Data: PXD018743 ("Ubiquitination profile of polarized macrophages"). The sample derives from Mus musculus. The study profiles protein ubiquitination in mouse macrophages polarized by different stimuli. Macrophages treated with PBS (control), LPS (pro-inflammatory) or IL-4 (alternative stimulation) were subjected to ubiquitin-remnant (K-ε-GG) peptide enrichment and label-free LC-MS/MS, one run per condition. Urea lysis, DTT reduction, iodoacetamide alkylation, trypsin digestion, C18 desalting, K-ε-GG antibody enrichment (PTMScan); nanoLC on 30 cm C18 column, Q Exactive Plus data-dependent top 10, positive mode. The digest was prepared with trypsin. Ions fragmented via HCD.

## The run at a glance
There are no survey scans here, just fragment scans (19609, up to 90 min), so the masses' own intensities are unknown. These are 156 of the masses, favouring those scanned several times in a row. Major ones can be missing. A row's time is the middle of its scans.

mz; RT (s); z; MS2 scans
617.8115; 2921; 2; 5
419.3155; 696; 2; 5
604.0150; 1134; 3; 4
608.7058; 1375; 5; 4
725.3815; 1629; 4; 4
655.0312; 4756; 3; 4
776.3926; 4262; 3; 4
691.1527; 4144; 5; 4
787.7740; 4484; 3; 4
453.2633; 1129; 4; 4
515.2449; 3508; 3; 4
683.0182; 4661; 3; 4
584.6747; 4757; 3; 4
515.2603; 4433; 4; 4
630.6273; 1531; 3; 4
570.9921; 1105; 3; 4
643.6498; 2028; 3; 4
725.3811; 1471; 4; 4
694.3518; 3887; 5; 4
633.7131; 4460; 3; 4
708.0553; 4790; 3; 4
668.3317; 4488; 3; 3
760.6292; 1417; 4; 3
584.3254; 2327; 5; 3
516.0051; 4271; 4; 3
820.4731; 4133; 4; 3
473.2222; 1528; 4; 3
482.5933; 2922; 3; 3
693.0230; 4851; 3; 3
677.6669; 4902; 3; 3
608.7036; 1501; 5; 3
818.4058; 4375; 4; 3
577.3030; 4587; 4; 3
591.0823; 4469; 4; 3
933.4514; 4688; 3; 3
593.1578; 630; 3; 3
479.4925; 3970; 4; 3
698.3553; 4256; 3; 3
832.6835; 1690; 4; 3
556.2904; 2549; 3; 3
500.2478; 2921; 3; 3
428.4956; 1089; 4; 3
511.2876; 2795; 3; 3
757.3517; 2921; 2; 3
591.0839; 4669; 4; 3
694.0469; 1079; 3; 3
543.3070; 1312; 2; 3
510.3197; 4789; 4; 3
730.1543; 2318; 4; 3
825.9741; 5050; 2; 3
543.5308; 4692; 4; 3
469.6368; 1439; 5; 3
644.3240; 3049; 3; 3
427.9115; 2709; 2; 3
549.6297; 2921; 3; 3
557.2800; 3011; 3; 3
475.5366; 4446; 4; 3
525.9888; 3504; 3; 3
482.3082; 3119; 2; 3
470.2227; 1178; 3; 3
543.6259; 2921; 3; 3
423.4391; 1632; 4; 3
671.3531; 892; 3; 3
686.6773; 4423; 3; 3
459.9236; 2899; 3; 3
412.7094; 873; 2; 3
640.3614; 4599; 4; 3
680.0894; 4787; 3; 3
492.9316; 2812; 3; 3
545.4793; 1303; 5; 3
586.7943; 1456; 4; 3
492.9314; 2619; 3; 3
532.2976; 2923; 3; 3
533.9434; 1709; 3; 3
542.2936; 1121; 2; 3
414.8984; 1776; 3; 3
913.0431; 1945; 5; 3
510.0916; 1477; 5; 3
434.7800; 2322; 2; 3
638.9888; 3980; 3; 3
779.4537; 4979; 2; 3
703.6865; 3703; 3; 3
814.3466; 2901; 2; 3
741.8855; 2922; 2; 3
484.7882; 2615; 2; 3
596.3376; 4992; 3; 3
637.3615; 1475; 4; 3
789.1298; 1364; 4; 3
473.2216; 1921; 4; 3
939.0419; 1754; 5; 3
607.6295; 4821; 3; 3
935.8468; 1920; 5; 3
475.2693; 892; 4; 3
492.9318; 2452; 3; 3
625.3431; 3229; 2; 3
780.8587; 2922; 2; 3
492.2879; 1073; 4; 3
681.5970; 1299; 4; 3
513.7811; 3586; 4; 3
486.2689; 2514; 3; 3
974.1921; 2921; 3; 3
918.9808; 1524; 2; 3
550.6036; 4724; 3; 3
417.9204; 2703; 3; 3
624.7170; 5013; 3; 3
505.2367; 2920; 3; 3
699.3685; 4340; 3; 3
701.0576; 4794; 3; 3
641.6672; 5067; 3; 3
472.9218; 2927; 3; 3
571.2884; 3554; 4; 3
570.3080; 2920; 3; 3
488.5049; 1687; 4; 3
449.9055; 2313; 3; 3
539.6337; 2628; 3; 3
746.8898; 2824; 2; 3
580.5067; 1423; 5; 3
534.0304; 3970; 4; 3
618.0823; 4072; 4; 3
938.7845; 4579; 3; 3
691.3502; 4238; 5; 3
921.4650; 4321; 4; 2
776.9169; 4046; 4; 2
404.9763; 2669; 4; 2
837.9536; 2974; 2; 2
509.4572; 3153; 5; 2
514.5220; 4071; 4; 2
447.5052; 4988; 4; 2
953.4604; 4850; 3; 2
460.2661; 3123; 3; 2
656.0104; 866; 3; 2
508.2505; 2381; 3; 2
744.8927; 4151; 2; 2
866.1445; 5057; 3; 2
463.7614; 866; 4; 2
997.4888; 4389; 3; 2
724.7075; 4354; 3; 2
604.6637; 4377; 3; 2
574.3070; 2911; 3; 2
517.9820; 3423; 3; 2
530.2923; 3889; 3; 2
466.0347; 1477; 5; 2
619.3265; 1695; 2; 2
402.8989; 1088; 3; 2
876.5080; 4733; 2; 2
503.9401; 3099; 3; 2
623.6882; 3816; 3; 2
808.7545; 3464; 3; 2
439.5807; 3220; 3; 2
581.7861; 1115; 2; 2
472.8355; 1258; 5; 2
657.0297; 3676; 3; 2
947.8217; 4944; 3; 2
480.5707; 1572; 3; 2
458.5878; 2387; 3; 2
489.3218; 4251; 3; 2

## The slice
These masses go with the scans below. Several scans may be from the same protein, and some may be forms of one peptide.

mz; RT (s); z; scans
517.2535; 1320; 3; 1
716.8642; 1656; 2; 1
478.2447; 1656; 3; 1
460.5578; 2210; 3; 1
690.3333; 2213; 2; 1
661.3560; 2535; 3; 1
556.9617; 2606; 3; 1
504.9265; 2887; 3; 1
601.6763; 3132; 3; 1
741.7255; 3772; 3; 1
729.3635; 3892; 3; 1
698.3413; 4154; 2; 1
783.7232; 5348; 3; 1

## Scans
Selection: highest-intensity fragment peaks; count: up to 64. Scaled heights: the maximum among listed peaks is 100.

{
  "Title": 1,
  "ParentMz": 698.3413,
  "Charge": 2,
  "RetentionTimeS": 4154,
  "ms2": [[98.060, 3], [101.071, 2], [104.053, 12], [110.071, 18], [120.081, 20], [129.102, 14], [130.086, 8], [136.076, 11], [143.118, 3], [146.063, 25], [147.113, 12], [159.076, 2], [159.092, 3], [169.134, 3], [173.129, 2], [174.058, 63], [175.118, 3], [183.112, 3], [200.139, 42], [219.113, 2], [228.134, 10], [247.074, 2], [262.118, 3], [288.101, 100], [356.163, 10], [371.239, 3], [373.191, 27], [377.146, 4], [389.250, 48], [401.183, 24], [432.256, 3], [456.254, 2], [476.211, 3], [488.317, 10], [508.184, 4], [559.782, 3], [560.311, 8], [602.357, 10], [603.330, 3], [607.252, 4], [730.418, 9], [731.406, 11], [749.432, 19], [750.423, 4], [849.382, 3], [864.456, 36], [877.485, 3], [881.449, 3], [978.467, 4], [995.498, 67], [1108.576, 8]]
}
Best match: [+42.0106]-MNIMDFNVK[+114.0429]K, near certain
Fragment matches: 147.11 y_1; 389.25 y_2; 488.32 y_3; 602.36 y_4; 749.43 y_5; 864.46 y_6; 995.50 y_7; 1108.58 y_8; 174.06 b_1; 288.10 b_2; 401.18 b_3; 129.10 y_1-18; 130.09 y_1-17; 371.24 y_2-18; 978.47 y_7-17; 146.06 a_1; 373.19 a_3; 200.14 int. NI-28; 228.13 int. NI; 247.07 int. MD; 262.12 int. FN; 377.15 int. DFN; 456.25 int. NVK[+114.0429]; 476.21 int. DFNV; 508.18 int. MDFN; 104.05 imm. M; 120.08 imm. F

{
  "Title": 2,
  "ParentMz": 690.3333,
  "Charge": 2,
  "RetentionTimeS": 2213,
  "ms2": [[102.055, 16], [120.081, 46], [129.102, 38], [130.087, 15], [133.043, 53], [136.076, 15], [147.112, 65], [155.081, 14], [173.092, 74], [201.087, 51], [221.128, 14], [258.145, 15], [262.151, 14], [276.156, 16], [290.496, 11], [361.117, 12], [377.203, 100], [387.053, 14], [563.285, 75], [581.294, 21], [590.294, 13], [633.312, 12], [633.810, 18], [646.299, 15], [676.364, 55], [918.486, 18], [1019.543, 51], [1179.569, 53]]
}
Best match: AEC[+57.0215]TK[+114.0429]IWTEK, near certain
Fragment matches: 147.11 y_1; 276.16 y_2; 377.20 y_3; 563.29 y_4; 676.36 y_5; 1019.54 y_7; 1179.57 y_8; 590.29 y_8^2; 201.09 b_2; 361.12 b_3; 129.10 y_1-18; 130.09 y_1-17; 258.15 y_2-18; 581.29 y_8-18^2; 646.30 y_9-17^2; 173.09 a_2; 102.06 imm. E; 133.04 imm. C(cam)

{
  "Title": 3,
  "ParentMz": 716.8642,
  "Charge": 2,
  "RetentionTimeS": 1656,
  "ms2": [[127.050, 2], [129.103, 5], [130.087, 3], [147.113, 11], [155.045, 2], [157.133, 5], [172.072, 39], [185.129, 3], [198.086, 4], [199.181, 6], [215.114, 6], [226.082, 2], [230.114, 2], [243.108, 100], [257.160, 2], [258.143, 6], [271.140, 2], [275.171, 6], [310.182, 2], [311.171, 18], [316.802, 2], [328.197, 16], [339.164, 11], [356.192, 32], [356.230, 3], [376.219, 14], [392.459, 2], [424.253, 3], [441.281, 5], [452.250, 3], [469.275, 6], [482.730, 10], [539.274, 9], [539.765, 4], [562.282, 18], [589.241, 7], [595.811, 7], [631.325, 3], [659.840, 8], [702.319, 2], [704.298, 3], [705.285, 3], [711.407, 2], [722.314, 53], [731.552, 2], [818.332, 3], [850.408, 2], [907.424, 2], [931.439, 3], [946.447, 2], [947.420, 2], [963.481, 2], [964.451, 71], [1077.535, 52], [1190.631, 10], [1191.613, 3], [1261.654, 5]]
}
Best match: GNALIK[+114.0429]C[+57.0215]GETQK, near certain
Fragment matches: 147.11 y_1; 275.17 y_2; 376.22 y_3; 562.28 y_5; 722.31 y_6; 964.45 y_7; 482.73 y_7^2; 1077.54 y_8; 539.27 y_8^2; 595.81 y_9^2; 1261.65 y_10; 631.33 y_10^2; 172.07 b_2; 243.11 b_3; 356.19 b_4; 469.28 b_5; 711.41 b_6; 129.10 y_1-18; 130.09 y_1-17; 257.16 y_2-18; 258.14 y_2-17; 704.30 y_6-18; 705.29 y_6-17; 946.45 y_7-18; 947.42 y_7-17; 155.05 b_2-17; 226.08 b_3-17; 339.16 b_4-17; 452.25 b_5-17; 215.11 a_3; 328.20 a_4; 441.28 a_5; 157.13 int. AL-28; 185.13 int. AL; 230.11 int. TQ; 356.23 int. IK[+114.0429]; 589.24 int. K[+114.0429]C[+57.0215]GE

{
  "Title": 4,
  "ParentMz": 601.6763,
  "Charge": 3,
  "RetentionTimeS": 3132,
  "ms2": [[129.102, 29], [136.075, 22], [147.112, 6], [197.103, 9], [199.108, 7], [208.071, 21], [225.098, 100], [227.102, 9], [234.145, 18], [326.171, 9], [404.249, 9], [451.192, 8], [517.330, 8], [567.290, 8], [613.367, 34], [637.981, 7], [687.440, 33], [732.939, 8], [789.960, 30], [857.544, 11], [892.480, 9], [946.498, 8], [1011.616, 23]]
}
Best match: SHPEVK[+114.0429]GPGIGLLGISK, near certain
Fragment matches: 147.11 y_1; 234.15 y_2; 404.25 y_4; 517.33 y_5; 687.44 y_7; 857.54 y_9; 1011.62 y_11; 789.96 y_15^2; 225.10 b_2; 451.19 b_4; 129.10 y_1-18; 197.10 a_2; 199.11 int. PE-28; 227.10 int. PE; 326.17 int. PEV

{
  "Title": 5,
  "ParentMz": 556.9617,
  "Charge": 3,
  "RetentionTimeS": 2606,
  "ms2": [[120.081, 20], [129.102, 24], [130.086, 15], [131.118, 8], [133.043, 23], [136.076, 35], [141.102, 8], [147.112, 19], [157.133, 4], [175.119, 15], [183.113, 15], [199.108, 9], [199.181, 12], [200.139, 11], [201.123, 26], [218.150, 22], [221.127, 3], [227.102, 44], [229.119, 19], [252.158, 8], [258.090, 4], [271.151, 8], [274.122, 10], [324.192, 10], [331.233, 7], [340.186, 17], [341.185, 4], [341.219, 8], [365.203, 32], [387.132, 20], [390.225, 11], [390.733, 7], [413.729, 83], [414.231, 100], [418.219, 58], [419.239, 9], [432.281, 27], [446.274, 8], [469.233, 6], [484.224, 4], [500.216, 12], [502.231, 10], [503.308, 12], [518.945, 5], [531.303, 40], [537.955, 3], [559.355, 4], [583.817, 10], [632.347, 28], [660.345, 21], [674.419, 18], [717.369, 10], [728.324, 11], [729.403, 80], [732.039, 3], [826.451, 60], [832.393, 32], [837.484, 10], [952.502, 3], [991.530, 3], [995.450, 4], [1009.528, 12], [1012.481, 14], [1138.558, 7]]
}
Best match: RNFIEGDYK[+114.0429]TIAK, near certain
Fragment matches: 147.11 y_1; 218.15 y_2; 331.23 y_3; 432.28 y_4; 674.42 y_5; 837.48 y_6; 952.50 y_7; 1009.53 y_8; 271.15 b_2; 418.22 b_3; 531.30 b_4; 660.35 b_5; 717.37 b_6; 832.39 b_7; 995.45 b_8; 129.10 y_1-18; 130.09 y_1-17; 200.14 y_2-18; 201.12 y_2-17; 390.23 a_3; 503.31 a_4; 632.35 a_5; 120.08 imm. F; 136.08 imm. Y

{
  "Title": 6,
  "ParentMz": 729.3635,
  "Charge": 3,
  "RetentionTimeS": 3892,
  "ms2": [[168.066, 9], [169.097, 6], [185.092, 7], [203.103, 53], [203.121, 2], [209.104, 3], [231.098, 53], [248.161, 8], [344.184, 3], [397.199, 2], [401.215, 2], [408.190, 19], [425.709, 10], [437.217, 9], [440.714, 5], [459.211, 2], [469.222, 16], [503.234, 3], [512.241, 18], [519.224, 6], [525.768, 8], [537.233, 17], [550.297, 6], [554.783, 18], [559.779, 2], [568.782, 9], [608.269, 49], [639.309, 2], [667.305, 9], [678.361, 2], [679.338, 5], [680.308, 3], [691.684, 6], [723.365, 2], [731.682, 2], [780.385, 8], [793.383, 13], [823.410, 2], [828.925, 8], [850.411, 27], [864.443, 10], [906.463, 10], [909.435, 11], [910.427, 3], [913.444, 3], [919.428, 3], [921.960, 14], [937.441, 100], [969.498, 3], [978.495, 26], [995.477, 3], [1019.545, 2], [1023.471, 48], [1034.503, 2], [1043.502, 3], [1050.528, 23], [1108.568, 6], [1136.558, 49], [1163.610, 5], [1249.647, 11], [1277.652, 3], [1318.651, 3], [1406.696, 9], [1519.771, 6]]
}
Best match: TELDAHLENLLSK[+114.0429]AEC[+57.0215]TK, near certain
Fragment matches: 248.16 y_2; 408.19 y_3; 537.23 y_4; 608.27 y_5; 850.41 y_6; 425.71 y_6^2; 937.44 y_7; 469.22 y_7^2; 1050.53 y_8; 525.77 y_8^2; 1163.61 y_9; 1277.65 y_10; 1406.70 y_11; 1519.77 y_12; 828.93 y_13^2; 864.44 y_14^2; 921.96 y_15^2; 978.50 y_16^2; 231.10 b_2; 344.18 b_3; 459.21 b_4; 667.31 b_6; 780.39 b_7; 909.44 b_8; 1023.47 b_9; 512.24 b_9^2; 1136.56 b_10; 568.78 b_10^2; 1249.65 b_11; 519.22 y_4-18; 919.43 y_7-18; 913.44 y_15-17^2; 969.50 y_16-18^2; 1034.50 y_17-17^2; 503.23 b_9-18^2; 559.78 b_10-18^2; 1318.65 b_12-18; 203.10 a_2; 639.31 a_6; 995.48 a_9; 1108.57 a_10; 723.37 parent-18^3; 209.10 int. AH; 401.22 int. SK[+114.0429]A; 437.22 int. LDAH

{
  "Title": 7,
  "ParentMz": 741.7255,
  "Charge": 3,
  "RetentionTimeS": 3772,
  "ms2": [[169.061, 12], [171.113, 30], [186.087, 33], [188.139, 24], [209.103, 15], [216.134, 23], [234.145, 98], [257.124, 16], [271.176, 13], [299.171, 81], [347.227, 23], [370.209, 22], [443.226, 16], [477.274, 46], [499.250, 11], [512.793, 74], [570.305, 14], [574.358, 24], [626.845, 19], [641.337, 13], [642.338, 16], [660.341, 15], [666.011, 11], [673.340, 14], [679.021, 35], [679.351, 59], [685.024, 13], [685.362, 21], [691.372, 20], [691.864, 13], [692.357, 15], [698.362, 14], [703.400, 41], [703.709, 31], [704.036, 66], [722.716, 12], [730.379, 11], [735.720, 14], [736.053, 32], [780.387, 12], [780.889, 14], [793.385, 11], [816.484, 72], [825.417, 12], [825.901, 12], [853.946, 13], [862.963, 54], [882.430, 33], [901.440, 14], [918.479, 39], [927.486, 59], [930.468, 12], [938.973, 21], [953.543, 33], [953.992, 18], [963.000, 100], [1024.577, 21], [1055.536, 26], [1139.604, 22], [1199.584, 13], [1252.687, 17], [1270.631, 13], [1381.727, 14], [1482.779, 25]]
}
Best match: LGQAEK[+114.0429]TELDAHLENLLSK, near certain
Fragment matches: 234.15 y_2; 347.23 y_3; 574.36 y_5; 703.40 y_6; 816.48 y_7; 953.54 y_8; 477.27 y_8^2; 1024.58 y_9; 512.79 y_9^2; 1139.60 y_10; 570.31 y_10^2; 1252.69 y_11; 626.85 y_11^2; 1381.73 y_12; 691.37 y_12^2; 1482.78 y_13; 862.96 y_14^2; 927.49 y_15^2; 963.00 y_16^2; 642.34 y_16^3; 685.02 y_17^3; 1055.54 y_18^2; 171.11 b_2; 299.17 b_3; 370.21 b_4; 499.25 b_5; 1199.58 b_10; 1270.63 b_11; 825.42 b_14^2; 882.43 b_15^2; 938.97 b_16^2; 216.13 y_2-18; 918.48 y_15-18^2; 953.99 y_16-18^2; 930.47 b_16-17^2; 271.18 a_3; 735.72 parent-18^3; 736.05 parent-17^3; 186.09 int. GQ; 209.10 int. AH; 257.12 int. GQA; 443.23 int. AEK[+114.0429]; 685.36 y_17^3 iso1

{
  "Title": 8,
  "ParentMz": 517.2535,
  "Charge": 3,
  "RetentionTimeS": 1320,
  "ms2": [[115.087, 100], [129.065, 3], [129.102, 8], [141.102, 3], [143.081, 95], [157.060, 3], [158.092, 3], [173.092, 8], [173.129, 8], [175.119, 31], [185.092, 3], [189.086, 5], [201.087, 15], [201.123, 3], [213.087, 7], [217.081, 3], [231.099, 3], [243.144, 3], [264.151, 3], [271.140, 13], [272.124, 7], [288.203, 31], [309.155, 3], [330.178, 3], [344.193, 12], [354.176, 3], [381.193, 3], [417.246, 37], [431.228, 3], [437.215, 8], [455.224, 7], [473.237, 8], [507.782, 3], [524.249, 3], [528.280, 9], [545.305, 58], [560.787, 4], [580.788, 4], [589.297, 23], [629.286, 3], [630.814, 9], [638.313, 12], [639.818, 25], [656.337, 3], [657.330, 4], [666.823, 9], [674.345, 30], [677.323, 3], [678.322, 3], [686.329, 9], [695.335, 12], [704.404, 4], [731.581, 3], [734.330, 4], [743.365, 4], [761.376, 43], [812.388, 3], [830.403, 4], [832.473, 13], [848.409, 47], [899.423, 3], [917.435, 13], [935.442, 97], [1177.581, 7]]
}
Best match: AAETK[+114.0429]SSSEQELR, near certain
Fragment matches: 175.12 y_1; 288.20 y_2; 417.25 y_3; 545.31 y_4; 674.35 y_5; 761.38 y_6; 381.19 y_6^2; 848.41 y_7; 935.44 y_8; 1177.58 y_9; 589.30 y_9^2; 639.82 y_10^2; 143.08 b_2; 272.12 b_3; 158.09 y_1-17; 528.28 y_4-17; 264.15 y_4-18^2; 656.34 y_5-18; 743.37 y_6-18; 830.40 y_7-18; 917.44 y_8-18; 630.81 y_10-18^2; 695.34 y_11-18^2; 115.09 a_2; 173.09 int. AE-28; 189.09 int. SE-28; 201.09 int. AE; 213.09 int. ET-18; 217.08 int. SE; 231.10 int. ET; 330.18 int. K[+114.0429]S; 344.19 int. TK[+114.0429]; 431.23 int. TK[+114.0429]S; 455.22 int. ETK[+114.0429]-18; 473.24 int. ETK[+114.0429]

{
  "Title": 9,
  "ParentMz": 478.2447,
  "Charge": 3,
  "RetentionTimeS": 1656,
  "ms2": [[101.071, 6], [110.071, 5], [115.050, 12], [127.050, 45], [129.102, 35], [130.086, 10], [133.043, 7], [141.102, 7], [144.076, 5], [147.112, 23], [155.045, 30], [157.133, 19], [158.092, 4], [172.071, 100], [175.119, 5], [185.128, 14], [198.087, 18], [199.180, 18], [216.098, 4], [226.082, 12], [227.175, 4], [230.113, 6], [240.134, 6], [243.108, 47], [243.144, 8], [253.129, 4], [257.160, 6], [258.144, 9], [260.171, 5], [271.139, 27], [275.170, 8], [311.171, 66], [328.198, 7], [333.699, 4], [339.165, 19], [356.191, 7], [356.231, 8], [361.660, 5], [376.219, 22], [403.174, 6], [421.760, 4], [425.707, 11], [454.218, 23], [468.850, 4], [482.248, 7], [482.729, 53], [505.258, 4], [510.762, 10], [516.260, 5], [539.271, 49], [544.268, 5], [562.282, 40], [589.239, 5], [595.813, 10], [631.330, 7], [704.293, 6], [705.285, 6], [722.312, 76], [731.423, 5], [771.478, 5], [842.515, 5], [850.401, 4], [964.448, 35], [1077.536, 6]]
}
Same neutral mass as scan 3, at another charge and at about the same time. The peaks in common include scan 3's y_5, y_6, y_7, y_7^2, y_8, y_8^2, y_9^2 and y_10^2.
Best match: GNALIK[+114.0429]C[+57.0215]GETQK, near certain
Fragment matches: 147.11 y_1; 275.17 y_2; 376.22 y_3; 505.26 y_4; 562.28 y_5; 722.31 y_6; 361.66 y_6^2; 964.45 y_7; 482.73 y_7^2; 1077.54 y_8; 539.27 y_8^2; 595.81 y_9^2; 631.33 y_10^2; 172.07 b_2; 243.11 b_3; 356.19 b_4; 129.10 y_1-18; 130.09 y_1-17; 257.16 y_2-18; 258.14 y_2-17; 544.27 y_5-18; 705.29 y_6-17; 155.05 b_2-17; 226.08 b_3-17; 339.17 b_4-17; 144.08 a_2; 328.20 a_4; 157.13 int. AL-28; 185.13 int. AL; 199.18 int. LI-28; 227.18 int. LI; 230.11 int. TQ; 356.23 int. IK[+114.0429]; 403.17 int. K[+114.0429]C[+57.0215]; 516.26 int. IK[+114.0429]C[+57.0215]; 589.24 int. K[+114.0429]C[+57.0215]GE; 101.07 imm. Q; 133.04 imm. C(cam)

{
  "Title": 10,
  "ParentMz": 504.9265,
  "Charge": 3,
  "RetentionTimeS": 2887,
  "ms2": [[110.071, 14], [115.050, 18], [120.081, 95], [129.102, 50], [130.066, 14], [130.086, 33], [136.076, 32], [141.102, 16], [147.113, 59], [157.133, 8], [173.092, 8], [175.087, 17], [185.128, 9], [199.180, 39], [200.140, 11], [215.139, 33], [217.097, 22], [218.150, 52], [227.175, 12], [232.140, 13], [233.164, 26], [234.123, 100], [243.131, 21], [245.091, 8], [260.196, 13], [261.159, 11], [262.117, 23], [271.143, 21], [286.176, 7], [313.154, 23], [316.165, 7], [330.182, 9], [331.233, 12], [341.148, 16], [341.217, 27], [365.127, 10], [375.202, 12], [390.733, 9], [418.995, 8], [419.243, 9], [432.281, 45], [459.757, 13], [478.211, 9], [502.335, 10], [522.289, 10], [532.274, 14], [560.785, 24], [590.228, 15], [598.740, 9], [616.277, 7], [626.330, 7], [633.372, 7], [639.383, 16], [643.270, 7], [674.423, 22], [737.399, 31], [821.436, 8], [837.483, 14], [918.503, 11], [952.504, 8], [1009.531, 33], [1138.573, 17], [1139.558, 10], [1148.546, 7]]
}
Relative to scan 5, this peptide measures about 156.11 Da lighter. The peaks in common include that scan's y_1, y_2, y_3, y_4, y_5, y_6, y_7 and y_8. Moved by the same mass: that scan's b_3 to 262.12 (b_2 here), b_4 to 375.20 (b_3 here).
Best match: NFIEGDYK[+114.0429]TIAK, near certain
Fragment matches: 147.11 y_1; 218.15 y_2; 331.23 y_3; 432.28 y_4; 674.42 y_5; 837.48 y_6; 419.24 y_6^2; 952.50 y_7; 1009.53 y_8; 1138.57 y_9; 626.33 y_10^2; 262.12 b_2; 375.20 b_3; 129.10 y_1-18; 130.09 y_1-17; 200.14 y_2-18; 560.79 y_9-18^2; 245.09 b_2-17; 234.12 a_2; 157.13 int. IA-28; 185.13 int. IA; 215.14 int. TI; 233.16 int. FI-28; 243.13 int. IE; 261.16 int. FI; 286.18 int. TIA; 120.08 imm. F; 136.08 imm. Y

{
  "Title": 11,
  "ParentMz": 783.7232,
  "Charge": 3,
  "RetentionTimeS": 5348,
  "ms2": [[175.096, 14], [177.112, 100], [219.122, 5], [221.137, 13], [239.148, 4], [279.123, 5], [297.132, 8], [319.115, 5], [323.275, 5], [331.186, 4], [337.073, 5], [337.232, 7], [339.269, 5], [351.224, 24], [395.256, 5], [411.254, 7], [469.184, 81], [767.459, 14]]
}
Best match: none found

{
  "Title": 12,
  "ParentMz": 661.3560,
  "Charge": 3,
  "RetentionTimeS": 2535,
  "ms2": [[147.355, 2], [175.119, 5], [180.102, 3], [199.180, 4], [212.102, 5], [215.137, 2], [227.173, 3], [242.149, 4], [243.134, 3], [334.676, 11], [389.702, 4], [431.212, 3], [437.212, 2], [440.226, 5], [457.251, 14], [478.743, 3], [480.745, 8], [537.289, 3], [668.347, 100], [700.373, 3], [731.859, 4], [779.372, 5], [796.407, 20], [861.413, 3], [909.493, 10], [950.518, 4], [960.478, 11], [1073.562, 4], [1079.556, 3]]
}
Best match: IM[+15.9949]K[+114.0429]QTEVLLQPNPNAR, very likely
Fragment matches: 175.12 y_1; 457.25 y_4; 668.35 y_6; 334.68 y_6^2; 796.41 y_7; 909.49 y_8; 861.41 b_6; 431.21 b_6^2; 960.48 b_7; 480.75 b_7^2; 1073.56 b_8; 537.29 b_8^2; 440.23 y_4-17; 779.37 y_7-17; 243.13 b_3-18^2; 199.18 int. LL-28; 212.10 int. PN; 227.17 int. LL; 242.15 int. LQ; 437.21 int. QPNP

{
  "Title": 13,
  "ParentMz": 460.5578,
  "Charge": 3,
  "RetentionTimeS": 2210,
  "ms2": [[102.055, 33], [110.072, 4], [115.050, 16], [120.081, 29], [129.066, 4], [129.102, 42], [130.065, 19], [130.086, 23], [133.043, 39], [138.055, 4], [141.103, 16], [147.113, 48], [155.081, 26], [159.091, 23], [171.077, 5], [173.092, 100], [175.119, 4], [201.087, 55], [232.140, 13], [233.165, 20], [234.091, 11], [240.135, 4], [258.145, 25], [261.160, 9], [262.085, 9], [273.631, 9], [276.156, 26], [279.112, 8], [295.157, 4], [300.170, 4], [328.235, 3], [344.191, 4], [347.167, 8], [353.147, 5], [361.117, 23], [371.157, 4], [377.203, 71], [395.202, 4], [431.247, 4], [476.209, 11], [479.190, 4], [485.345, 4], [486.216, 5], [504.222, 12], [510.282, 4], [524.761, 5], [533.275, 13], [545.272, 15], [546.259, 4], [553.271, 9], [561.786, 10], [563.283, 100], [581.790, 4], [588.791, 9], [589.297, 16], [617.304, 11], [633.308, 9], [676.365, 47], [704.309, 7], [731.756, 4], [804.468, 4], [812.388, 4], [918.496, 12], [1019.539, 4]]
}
Same neutral mass as scan 2, at another charge and at about the same time. The peaks in common include that scan's b_2, b_3, y_1, y_2, y_3, y_4 and y_5.
Best match: AEC[+57.0215]TK[+114.0429]IWTEK, near certain
Fragment matches: 147.11 y_1; 276.16 y_2; 377.20 y_3; 563.28 y_4; 676.37 y_5; 918.50 y_6; 510.28 y_7^2; 201.09 b_2; 361.12 b_3; 704.31 b_5; 129.10 y_1-18; 130.09 y_1-17; 258.15 y_2-18; 545.27 y_4-18; 546.26 y_4-17; 273.63 y_4-17^2; 173.09 a_2; 234.09 int. C[+57.0215]T-28; 262.09 int. C[+57.0215]T; 300.17 int. IW; 344.19 int. TK[+114.0429]; 486.22 int. C[+57.0215]TK[+114.0429]-18; 504.22 int. C[+57.0215]TK[+114.0429]; 617.30 int. C[+57.0215]TK[+114.0429]I; 102.06 imm. E; 133.04 imm. C(cam); 159.09 imm. W

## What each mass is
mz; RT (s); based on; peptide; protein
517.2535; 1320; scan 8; AAETK[+114.0429]SSSEQELR; Sh3glb1
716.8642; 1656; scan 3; GNALIK[+114.0429]C[+57.0215]GETQK; Sh3glb1
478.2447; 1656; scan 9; GNALIK[+114.0429]C[+57.0215]GETQK; Sh3glb1
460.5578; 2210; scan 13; AEC[+57.0215]TK[+114.0429]IWTEK; Sh3glb1
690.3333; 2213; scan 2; AEC[+57.0215]TK[+114.0429]IWTEK; Sh3glb1
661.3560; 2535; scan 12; IM[+15.9949]K[+114.0429]QTEVLLQPNPNAR; Sh3glb1
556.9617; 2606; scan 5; RNFIEGDYK[+114.0429]TIAK; Sh3glb1
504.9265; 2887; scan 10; NFIEGDYK[+114.0429]TIAK; Sh3glb1
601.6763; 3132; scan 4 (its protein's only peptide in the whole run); SHPEVK[+114.0429]GPGIGLLGISK; Acot1 (or a close relative) (rests on one peptide)
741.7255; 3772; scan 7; LGQAEK[+114.0429]TELDAHLENLLSK; Sh3glb1
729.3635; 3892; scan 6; TELDAHLENLLSK[+114.0429]AEC[+57.0215]TK; Sh3glb1
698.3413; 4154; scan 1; [+42.0106]-MNIMDFNVK[+114.0429]K; Sh3glb1
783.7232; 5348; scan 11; unknown; -

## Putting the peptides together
- Scans 1, 2, 3, 5, 6, 7, 8, 9, 10, 12 and 13: 9 peptides of Endophilin-B1 (Sh3glb1, Q9JK48). These scans cover residues 1-10, 30-74, 115-126, 148-160 and 184-196 of its 365 residues.